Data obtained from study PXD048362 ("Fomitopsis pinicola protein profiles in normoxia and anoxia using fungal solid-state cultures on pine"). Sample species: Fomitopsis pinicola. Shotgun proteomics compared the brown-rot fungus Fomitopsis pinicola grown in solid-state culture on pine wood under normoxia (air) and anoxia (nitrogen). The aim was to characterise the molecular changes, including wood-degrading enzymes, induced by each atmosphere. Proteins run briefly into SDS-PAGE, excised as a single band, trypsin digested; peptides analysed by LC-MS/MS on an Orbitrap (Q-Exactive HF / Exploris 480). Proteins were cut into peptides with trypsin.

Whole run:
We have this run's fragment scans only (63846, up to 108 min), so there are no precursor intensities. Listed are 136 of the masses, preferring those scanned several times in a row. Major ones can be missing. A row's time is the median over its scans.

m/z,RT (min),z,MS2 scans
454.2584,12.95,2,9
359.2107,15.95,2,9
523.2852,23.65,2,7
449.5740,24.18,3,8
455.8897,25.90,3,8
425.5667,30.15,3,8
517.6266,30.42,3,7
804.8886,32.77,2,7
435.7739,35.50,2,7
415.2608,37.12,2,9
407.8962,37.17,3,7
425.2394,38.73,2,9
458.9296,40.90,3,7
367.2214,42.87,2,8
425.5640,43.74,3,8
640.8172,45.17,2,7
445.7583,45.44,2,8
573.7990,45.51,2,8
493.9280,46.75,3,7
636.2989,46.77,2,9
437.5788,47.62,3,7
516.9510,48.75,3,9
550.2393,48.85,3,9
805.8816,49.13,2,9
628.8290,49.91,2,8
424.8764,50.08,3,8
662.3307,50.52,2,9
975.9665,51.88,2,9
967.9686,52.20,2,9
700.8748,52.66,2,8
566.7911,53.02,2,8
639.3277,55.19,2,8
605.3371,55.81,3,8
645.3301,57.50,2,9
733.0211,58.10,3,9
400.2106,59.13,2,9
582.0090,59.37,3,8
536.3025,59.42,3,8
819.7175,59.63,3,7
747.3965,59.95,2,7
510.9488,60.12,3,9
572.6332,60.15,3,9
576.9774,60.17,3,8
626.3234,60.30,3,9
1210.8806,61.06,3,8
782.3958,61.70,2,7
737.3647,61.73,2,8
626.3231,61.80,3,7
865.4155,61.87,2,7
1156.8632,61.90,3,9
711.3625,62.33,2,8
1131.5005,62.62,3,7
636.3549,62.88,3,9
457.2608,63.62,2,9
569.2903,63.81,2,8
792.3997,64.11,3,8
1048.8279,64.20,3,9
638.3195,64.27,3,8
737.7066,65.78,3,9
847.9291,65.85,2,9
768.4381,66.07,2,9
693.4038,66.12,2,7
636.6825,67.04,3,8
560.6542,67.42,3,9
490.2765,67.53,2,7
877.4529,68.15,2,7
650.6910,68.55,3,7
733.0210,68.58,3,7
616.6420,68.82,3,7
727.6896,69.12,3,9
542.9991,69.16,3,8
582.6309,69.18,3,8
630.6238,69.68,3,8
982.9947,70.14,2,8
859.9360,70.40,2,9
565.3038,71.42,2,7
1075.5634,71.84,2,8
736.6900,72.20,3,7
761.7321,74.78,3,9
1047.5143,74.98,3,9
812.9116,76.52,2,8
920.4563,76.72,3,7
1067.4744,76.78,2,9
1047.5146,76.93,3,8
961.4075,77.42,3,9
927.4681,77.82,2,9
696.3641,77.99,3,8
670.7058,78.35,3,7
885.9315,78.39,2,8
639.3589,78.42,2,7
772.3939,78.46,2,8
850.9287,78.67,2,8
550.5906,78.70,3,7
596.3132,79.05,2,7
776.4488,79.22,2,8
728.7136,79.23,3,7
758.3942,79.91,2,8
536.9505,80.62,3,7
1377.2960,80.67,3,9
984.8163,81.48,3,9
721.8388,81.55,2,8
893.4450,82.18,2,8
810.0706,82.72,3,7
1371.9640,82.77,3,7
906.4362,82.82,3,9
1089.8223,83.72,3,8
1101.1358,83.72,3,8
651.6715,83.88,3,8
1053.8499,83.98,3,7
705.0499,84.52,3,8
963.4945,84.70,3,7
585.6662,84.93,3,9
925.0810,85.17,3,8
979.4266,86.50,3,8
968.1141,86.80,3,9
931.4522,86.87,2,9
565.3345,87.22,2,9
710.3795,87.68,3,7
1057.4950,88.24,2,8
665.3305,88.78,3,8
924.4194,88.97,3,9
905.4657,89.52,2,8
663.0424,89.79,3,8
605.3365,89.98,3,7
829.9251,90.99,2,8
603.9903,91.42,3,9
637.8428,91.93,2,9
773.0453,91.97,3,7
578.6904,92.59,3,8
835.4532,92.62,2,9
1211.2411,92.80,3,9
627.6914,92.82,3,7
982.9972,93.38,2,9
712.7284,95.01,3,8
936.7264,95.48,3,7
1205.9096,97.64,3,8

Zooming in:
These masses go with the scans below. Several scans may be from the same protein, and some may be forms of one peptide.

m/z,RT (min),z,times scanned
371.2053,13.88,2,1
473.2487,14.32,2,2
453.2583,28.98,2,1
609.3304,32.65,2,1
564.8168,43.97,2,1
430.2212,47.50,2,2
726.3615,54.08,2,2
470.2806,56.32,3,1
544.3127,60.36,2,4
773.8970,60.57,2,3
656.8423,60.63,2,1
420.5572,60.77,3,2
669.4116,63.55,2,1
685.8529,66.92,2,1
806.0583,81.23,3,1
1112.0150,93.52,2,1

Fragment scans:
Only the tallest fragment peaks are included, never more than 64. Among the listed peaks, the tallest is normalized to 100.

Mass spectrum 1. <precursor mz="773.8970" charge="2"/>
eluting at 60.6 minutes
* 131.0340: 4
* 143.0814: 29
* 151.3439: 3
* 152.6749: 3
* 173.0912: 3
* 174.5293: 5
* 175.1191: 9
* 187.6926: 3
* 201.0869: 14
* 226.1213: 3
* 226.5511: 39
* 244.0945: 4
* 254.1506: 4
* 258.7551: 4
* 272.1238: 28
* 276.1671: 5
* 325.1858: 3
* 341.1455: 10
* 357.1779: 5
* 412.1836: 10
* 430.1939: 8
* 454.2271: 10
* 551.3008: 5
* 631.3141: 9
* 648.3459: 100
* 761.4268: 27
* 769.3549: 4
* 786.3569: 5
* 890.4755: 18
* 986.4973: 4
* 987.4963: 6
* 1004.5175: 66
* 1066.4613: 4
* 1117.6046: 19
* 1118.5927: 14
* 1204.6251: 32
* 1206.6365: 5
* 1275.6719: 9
Explained peaks: y1 +R (175.1191), y2 +T (276.1671), y4 +QF (551.3008), y5 +P (648.3459), y6 +I (761.4268), y7 +E (890.4755), y8 +N (1004.5175), y9 +I (1117.6046), y10 +S (1204.6251), y11 +A (1275.6719), b2 +AA (143.0814), b3 +E (272.1238), b5 +AS (430.1939), b8 +INE (786.3569), y5-NH3 (631.3141), y8-H2O (986.4973), y8-NH3 (987.4963), b5-H2O (412.1836), int AE-CO (173.0912), int AE (201.0869), int NE (244.0945), int INE (357.1779), int NEIP (454.2271)
Top hit: AAEASINEIPQFTR
Confidence in the match: 99%
Protein: Epoxide hydrolase N-terminal domain-containing protein (FOMPIDRAFT_1165064, S8E1H1, Fomitopsis schrenkii)

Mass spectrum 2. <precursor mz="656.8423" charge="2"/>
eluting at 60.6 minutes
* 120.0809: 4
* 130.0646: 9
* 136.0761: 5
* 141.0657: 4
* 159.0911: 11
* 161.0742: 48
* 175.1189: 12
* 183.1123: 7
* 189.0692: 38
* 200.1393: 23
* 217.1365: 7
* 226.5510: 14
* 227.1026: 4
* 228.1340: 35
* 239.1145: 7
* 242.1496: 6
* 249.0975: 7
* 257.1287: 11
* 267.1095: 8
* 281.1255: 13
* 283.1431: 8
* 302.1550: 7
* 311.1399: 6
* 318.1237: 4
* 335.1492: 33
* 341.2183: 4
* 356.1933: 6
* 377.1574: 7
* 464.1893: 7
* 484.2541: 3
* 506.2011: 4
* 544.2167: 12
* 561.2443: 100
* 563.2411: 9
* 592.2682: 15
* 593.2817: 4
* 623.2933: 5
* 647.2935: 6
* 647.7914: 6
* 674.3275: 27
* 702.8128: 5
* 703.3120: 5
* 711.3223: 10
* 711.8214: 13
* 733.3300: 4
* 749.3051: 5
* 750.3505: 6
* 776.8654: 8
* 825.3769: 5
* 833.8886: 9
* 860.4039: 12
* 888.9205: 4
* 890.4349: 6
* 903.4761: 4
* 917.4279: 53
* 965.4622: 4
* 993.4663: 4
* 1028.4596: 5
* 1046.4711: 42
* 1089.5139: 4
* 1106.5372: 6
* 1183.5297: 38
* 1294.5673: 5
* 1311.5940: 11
Explained peaks: y9 (903.4761), b2 +YF (311.1399), y2-H2O (200.1393), a2 (283.1431), imm(F) (120.0809), imm(Y) (136.0761)
Top hit: YFVVDGTEALAK
Confidence in the match: 60%
Competing matches: anything else [40%]
Protein: CDC73-domain-containing protein (DAEQUDRAFT_661102, A0A165TX16, Daedalea quercina), if the peptide is right
Probably co-isolated: GMINIQQHEGWLPEC[Carbamidomethyl]R/3 at m/z 656.65, with y1 (175.1189), b2 (189.0692), b3 (302.1550), y2 (335.1492), y3 (464.1893), y4 (561.2443), y5 (674.3275), y6 (860.4039), y7 (917.4279), y8 (1046.4711), y9 (1183.5297), y10 (1311.5940)

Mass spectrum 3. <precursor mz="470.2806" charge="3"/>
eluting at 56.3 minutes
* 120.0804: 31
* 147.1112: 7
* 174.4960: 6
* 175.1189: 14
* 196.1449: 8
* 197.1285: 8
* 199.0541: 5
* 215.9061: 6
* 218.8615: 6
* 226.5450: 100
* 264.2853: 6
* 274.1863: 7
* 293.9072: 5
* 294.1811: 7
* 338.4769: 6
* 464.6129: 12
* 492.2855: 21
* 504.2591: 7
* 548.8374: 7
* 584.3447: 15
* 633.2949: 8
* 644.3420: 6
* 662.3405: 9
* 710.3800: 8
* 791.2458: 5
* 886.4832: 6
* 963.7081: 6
Explained peaks: y1 +R (175.1189), y2 +V (274.1863), y8 2+ (492.2855), y10 2+ +AL (584.3447), int PLRDVE (710.3800)
Top hit: QLALPLRDVEVR
Confidence in the match: 90%
Protein: Eukaryotic translation initiation factor 3 subunit J (HCR1, S8G5M5, Fomitopsis schrenkii)

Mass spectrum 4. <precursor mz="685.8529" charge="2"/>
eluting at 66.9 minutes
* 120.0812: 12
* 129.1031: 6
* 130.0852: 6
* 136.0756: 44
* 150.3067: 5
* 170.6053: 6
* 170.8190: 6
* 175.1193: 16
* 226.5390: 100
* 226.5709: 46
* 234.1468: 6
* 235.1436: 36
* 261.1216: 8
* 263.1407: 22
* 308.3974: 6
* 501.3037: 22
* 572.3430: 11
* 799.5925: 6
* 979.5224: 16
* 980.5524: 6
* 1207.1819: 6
Explained peaks: y2 +SK (234.1468), y5 +PLG (501.3037), y6 +A (572.3430), y9 +PYF (979.5224), b2 +YV (263.1407), y1-H2O (129.1031), y1-NH3 (130.0852), a2 (235.1436), imm(F) (120.0812), imm(Y) (136.0756)
Top hit: YVEPYFAPLGSK
Confidence in the match: 90%
Protein: RING-type E3 ubiquitin transferase (FOMPIDRAFT_149562, S8ECN1, Fomitopsis schrenkii)

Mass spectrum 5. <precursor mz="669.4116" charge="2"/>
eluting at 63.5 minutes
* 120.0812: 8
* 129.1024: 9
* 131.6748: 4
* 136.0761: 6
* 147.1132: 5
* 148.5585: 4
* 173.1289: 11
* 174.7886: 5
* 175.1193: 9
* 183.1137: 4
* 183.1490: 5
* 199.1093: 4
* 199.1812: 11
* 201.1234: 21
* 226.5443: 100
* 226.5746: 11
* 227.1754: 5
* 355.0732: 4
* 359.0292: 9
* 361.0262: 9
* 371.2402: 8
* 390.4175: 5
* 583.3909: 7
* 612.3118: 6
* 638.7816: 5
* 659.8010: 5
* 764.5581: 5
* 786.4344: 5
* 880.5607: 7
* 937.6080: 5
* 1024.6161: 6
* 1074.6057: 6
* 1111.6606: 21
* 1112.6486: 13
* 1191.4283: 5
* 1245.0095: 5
Explained peaks: y1 +R (175.1193), y3 +PV (371.2402), y5 +VL (583.3909), y8 +PTV (880.5607), y10 +SG (1024.6161), b2 +IL (227.1754), a2 (199.1812)
Top hit: ILSSGPTVVLPVR
Confidence in the match: 99%
Protein: Uncharacterized protein (FOMPIDRAFT_1032070, S8E1G0, Fomitopsis schrenkii)

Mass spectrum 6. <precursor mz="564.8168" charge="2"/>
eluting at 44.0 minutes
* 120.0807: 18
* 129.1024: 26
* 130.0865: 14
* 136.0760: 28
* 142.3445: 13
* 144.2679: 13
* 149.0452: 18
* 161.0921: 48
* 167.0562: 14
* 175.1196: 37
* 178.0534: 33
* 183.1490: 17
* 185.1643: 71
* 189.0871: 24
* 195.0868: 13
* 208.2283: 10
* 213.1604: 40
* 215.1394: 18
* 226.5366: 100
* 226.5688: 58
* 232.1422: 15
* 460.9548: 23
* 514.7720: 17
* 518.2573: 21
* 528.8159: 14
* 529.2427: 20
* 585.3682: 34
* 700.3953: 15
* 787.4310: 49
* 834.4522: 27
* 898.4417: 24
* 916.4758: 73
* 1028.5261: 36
Explained peaks: y1 +R (175.1196), y5 (585.3682), y6 +D (700.3953), y7 +S (787.4310), y8 +E (916.4758), b2 +VL (213.1604), a2 (185.1643)
Top hit: VLESDSPILR
Confidence in the match: 99%
Protein: RING-type E3 ubiquitin transferase (FOMPIDRAFT_149562, S8ECN1, Fomitopsis schrenkii)

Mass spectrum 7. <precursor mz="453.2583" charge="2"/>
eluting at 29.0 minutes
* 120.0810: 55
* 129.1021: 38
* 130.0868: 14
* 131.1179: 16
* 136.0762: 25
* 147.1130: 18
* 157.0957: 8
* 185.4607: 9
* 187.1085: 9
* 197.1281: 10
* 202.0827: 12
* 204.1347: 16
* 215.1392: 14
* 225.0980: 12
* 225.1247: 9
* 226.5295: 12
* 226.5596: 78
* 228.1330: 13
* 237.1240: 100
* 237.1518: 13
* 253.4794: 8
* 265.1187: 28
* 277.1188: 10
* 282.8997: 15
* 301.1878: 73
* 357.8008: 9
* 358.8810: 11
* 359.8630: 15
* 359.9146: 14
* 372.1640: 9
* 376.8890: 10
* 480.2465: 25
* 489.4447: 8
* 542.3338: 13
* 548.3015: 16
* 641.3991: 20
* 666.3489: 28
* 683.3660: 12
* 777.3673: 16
Explained peaks: y1 +K (147.1130), y2 +G (204.1347), y3 +P (301.1878), y6 +GAL (542.3338), y7 +V (641.3991), b2 +TY (265.1187), y1-H2O (129.1021), y1-NH3 (130.0868), y2-NH3 (187.1085), a2 (237.1240), int VGA (228.1330), imm(Y) (136.0762)
Top hit: TYVGALPGK
Confidence in the match: 99%
Protein: Lon protease homolog, mitochondrial (PIM1, S8E9Q2, Fomitopsis schrenkii)

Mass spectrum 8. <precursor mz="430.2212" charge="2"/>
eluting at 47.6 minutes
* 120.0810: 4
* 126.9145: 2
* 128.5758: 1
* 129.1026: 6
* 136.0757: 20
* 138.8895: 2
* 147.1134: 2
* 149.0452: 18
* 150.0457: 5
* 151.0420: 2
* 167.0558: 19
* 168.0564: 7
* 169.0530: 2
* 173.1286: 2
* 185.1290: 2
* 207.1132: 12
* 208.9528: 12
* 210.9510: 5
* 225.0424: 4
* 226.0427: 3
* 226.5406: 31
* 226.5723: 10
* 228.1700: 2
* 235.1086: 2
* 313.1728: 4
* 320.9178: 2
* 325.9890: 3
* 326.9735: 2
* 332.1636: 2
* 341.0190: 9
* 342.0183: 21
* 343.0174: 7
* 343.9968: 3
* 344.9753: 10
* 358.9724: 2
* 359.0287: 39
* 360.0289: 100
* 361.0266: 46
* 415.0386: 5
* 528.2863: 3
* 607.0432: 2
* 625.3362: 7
Explained peaks: y1 +K (147.1134), y4 +SFF (528.2863), y5 +P (625.3362), y5 2+ (313.1728), b2 +YA (235.1086), b3 +P (332.1636), y1-H2O (129.1026), a2 (207.1132), imm(F) (120.0810), imm(Y) (136.0757)
Top hit: YAPSFFK
Confidence in the match: 85%
Competing matches: anything else [15%]
Protein: Epoxide hydrolase N-terminal domain-containing protein (FOMPIDRAFT_1165064, S8E1H1, Fomitopsis schrenkii)

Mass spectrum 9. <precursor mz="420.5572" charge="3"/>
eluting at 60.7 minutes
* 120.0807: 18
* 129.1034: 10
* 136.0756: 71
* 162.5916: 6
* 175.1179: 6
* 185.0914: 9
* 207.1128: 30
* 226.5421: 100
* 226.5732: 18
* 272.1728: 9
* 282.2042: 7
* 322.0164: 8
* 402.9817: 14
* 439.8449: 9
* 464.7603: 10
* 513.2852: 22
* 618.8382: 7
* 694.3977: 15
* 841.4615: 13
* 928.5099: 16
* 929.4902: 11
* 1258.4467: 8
Explained peaks: y1 +R (175.1179), y2 +P (272.1728), y5 +FKF (694.3977), y6 +F (841.4615), y7 +S (928.5099), y7 2+ (464.7603), y8 2+ +P (513.2852), a2 (207.1128), int PS (185.0914), imm(F) (120.0807), imm(Y) (136.0756)
Top hit: YAPSFFKFPR
Confidence in the match: 99%
Protein: Epoxide hydrolase N-terminal domain-containing protein (FOMPIDRAFT_1165064, S8E1H1, Fomitopsis schrenkii)

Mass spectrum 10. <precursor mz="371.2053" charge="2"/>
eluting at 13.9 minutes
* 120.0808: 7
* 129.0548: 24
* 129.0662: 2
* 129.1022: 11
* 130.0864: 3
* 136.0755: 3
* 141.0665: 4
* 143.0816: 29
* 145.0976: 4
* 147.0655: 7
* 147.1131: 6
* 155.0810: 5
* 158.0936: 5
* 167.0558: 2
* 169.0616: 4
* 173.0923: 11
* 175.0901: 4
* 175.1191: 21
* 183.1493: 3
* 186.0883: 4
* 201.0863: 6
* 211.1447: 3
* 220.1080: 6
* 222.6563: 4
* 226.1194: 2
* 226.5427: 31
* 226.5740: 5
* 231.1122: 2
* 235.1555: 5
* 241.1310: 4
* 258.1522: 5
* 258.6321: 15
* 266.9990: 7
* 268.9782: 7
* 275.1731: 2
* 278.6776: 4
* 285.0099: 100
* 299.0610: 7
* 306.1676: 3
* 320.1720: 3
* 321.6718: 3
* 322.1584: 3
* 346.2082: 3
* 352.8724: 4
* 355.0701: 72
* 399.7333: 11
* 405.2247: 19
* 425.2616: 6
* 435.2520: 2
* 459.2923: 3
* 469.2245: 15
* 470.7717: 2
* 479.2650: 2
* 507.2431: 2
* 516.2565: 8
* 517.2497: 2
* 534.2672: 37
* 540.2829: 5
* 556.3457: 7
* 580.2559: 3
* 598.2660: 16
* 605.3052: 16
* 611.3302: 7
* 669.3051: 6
Explained peaks: none made
Top hit: unassigned

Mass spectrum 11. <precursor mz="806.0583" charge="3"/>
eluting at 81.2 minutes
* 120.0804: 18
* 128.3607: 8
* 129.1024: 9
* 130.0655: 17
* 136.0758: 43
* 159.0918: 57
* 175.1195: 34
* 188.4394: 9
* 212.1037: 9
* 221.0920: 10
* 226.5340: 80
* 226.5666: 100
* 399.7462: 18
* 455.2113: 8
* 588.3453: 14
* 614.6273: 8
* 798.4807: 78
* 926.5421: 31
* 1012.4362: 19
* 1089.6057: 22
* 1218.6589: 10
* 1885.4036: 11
Explained peaks: y1 +R (175.1195), y5 (588.3453), y7 +PL (798.4807), y7 2+ (399.7462), y9 +GA (926.5421), y10 +Y (1089.6057), y11 +E (1218.6589), b9 (1012.4362), int YG (221.0920), int PDEL (455.2113), imm(Y) (136.0758), imm(W) (159.0918)
Top hit: WPDELENAGWEYGAPLADVKR
Confidence in the match: 90%
Protein: Epoxide hydrolase N-terminal domain-containing protein (FOMPIDRAFT_1165064, S8E1H1, Fomitopsis schrenkii)

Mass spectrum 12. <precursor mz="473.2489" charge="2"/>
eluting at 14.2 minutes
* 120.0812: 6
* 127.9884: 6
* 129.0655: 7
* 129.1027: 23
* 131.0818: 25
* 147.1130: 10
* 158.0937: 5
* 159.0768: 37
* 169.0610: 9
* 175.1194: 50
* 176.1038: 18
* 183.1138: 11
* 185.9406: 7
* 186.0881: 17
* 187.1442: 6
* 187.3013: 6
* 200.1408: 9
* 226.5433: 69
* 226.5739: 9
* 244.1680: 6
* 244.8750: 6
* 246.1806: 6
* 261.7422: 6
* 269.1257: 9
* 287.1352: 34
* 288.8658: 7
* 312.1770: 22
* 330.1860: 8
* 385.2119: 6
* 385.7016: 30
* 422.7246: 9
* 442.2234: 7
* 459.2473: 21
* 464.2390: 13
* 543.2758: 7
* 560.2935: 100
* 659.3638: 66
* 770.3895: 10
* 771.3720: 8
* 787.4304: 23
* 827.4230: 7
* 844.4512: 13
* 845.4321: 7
Explained peaks: y1 +R (175.1194), y2 +H (312.1770), y3 +F (459.2473), y4 +T (560.2935), y5 +V (659.3638), y5 2+ (330.1860), y6 +Q (787.4304), y7 +G (844.4512), y7 2+ (422.7246), b2 +TG (159.0768), b3 +Q (287.1352), b7 (771.3720), y1-NH3 (158.0937), y3-NH3 (442.2234), y4-NH3 (543.2758), y6-NH3 (770.3895), y6-H2O 2+ (385.2119), y6-NH3 2+ (385.7016), y7-NH3 (827.4230), b3-H2O (269.1257), a2 (131.0818), precursor-H2O 2+ (464.2390), int GQ (186.0881), imm(F) (120.0812)
Top hit: TGQVTFHR
Confidence in the match: 99%
Protein: GTP-binding nuclear protein (FOMPIDRAFT_1021148, S8EPI9, Fomitopsis schrenkii)

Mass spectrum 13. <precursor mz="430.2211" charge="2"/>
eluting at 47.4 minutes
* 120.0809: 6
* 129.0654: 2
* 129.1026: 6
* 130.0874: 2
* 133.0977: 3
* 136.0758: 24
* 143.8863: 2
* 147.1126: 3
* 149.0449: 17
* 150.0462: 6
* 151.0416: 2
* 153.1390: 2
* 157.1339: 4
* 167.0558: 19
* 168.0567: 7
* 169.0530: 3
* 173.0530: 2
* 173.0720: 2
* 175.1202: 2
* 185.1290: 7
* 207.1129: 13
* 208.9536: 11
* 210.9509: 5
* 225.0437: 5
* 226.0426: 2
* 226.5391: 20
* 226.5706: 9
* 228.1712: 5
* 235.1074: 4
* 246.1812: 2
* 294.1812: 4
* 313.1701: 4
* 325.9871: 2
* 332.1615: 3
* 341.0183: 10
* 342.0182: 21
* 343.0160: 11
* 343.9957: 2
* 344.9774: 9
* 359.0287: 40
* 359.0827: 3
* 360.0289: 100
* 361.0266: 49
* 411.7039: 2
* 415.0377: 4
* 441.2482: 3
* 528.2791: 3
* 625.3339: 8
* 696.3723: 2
The same precursor as scan 8 and at about the same time. The peaks in common include that scan's b2, b3, y1, y4, y5 and y5 2+.
Explained peaks: y1 +K (147.1126), y2 +F (294.1812), y3 +F (441.2482), y4 +S (528.2791), y5 +P (625.3339), y5 2+ (313.1701), y6 +A (696.3723), b2 +YA (235.1074), b3 +P (332.1615), y1-H2O (129.1026), y1-NH3 (130.0874), a2 (207.1129), imm(F) (120.0809), imm(Y) (136.0758)
Top hit: YAPSFFK
Confidence in the match: 99%
Protein: Epoxide hydrolase N-terminal domain-containing protein (FOMPIDRAFT_1165064, S8E1H1, Fomitopsis schrenkii)

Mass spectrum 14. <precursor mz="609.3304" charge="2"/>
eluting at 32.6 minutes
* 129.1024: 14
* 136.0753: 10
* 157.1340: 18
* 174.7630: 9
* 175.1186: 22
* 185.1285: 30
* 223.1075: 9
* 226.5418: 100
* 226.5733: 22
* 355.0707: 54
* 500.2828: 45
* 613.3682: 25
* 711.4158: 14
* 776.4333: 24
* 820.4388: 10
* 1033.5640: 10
Explained peaks: y5 (500.2828), y6 +L (613.3682), y7 +Y (776.4333), b2 +IA (185.1285), y1-H2O (129.1024), a2 (157.1340), imm(Y) (136.0753)
Top hit: IAEQYLGPQAK
Confidence in the match: 90%
Protein: Lon protease homolog, mitochondrial (PIM1, S8E9Q2, Fomitopsis schrenkii)

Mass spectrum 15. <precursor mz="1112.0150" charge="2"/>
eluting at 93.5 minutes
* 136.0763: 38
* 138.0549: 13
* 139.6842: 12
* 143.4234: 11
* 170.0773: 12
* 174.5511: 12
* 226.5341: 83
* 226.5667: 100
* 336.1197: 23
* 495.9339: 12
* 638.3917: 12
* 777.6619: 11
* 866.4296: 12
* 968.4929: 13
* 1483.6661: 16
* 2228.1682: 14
Explained peaks: y8 (968.4929), b3 +DGY (336.1197), imm(Y) (136.0763)
Top hit: DGYYIQGQC[Carbamidomethyl]GIIMFDVTSR
Confidence in the match: 60%
Competing matches: anything else [40%]
Protein: GTP-binding nuclear protein (FOMPIDRAFT_1021148, S8EPI9, Fomitopsis schrenkii), if the peptide is right

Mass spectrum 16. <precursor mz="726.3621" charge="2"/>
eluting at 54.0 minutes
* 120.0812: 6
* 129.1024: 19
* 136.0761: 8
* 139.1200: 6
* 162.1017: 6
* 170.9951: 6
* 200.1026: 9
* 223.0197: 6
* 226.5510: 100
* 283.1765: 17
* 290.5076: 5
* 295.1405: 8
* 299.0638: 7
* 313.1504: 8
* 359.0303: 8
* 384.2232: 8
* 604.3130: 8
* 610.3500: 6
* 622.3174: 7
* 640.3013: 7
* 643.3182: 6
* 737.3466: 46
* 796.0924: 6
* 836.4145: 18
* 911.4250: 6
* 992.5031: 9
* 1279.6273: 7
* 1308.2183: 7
Explained peaks: y7 (737.3466), y8 +V (836.4145), y10 +GV (992.5031), b4 (313.1504), b4-H2O (295.1405), int PGK (283.1765), int PGKT (384.2232), int PGKTGY (604.3130), imm(F) (120.0812), imm(Y) (136.0761)
Top hit: GGPTFGVVPGKTGYD
Confidence in the match: 90%
Protein: Epoxide hydrolase N-terminal domain-containing protein (FOMPIDRAFT_1165064, S8E1H1, Fomitopsis schrenkii)

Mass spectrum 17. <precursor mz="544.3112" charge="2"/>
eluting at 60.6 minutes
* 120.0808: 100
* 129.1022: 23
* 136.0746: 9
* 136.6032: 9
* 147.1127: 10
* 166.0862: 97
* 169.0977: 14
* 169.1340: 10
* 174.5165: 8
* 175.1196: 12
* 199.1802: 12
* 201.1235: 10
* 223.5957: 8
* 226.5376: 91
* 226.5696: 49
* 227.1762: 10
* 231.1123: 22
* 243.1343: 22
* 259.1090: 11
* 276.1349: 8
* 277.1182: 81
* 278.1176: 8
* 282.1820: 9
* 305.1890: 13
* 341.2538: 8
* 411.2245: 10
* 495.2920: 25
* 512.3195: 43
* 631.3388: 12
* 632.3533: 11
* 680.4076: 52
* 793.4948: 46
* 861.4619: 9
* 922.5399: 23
Explained peaks: y1 +F (166.0862), b3 +KLV (341.2538), b5 +GN (512.3195), b6 2+ +P (305.1890), b7 +A (680.4076), b8 +L (793.4948), b9 +E (922.5399), y2-H2O (277.1182), b5-NH3 (495.2920), int PA (169.0977), int LE (243.1343), int PAL (282.1820), int PALE (411.2245), imm(F) (120.0808)
Top hit: KLVGNPALEF
Confidence in the match: 99%
Protein: GTP-binding nuclear protein (FOMPIDRAFT_1021148, S8EPI9, Fomitopsis schrenkii)

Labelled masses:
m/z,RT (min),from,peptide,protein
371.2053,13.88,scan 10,not assigned,-
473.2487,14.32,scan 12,TGQVTFHR,GTP-binding nuclear protein (S8EPI9)
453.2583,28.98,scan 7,TYVGALPGK,PIM1
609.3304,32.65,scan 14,IAEQYLGPQAK,PIM1
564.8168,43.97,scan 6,VLESDSPILR,RING-type E3 ubiquitin transferase (S8ECN1)
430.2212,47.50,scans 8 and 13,YAPSFFK,Epoxide hydrolase N-terminal domain-containing protein (S8E1H1)
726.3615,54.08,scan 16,GGPTFGVVPGKTGYD,Epoxide hydrolase N-terminal domain-containing protein (S8E1H1)
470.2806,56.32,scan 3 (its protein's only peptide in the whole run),QLALPLRDVEVR,HCR1 (rests on one peptide)
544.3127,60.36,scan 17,KLVGNPALEF,GTP-binding nuclear protein (S8EPI9)
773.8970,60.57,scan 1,AAEASINEIPQFTR,Epoxide hydrolase N-terminal domain-containing protein (S8E1H1)
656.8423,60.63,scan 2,YFVVDGTEALAK (uncertain),"CDC73-domain-containing protein (A0A165TX16), if the peptide is right"
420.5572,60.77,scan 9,YAPSFFKFPR,Epoxide hydrolase N-terminal domain-containing protein (S8E1H1)
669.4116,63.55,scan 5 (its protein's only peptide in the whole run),ILSSGPTVVLPVR,Uncharacterized protein (S8E1G0) (rests on one peptide)
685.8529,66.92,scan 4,YVEPYFAPLGSK,RING-type E3 ubiquitin transferase (S8ECN1)
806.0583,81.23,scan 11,WPDELENAGWEYGAPLADVKR,Epoxide hydrolase N-terminal domain-containing protein (S8E1H1)
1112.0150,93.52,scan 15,DGYYIQGQC[Carbamidomethyl]GIIMFDVTSR (uncertain),"GTP-binding nuclear protein (S8EPI9), if the peptide is right"

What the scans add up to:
- Scans 1, 8, 9, 11, 13 and 16: 5 peptides of Epoxide hydrolase N-terminal domain-containing protein (FOMPIDRAFT_1165064, S8E1H1, Fomitopsis schrenkii). These scans cover residues 27-47, 60-73, 208-217 and 386-400 of its 400 residues.
- Scans 4 and 6: 2 peptides of RING-type E3 ubiquitin transferase (FOMPIDRAFT_149562, S8ECN1, Fomitopsis schrenkii). These scans cover residues 816-837 of its 1527 residues.
- Scans 7 and 14: 2 peptides of Lon protease homolog, mitochondrial (PIM1, S8E9Q2, Fomitopsis schrenkii). These scans cover residues 605-613 and 710-720 of its 1067 residues.
- Scans 12 and 17: 2 peptides of GTP-binding nuclear protein (FOMPIDRAFT_1021148, S8EPI9, Fomitopsis schrenkii). These scans cover residues 131-138 and 165-174 of its 214 residues. Scan 15 may belong here too.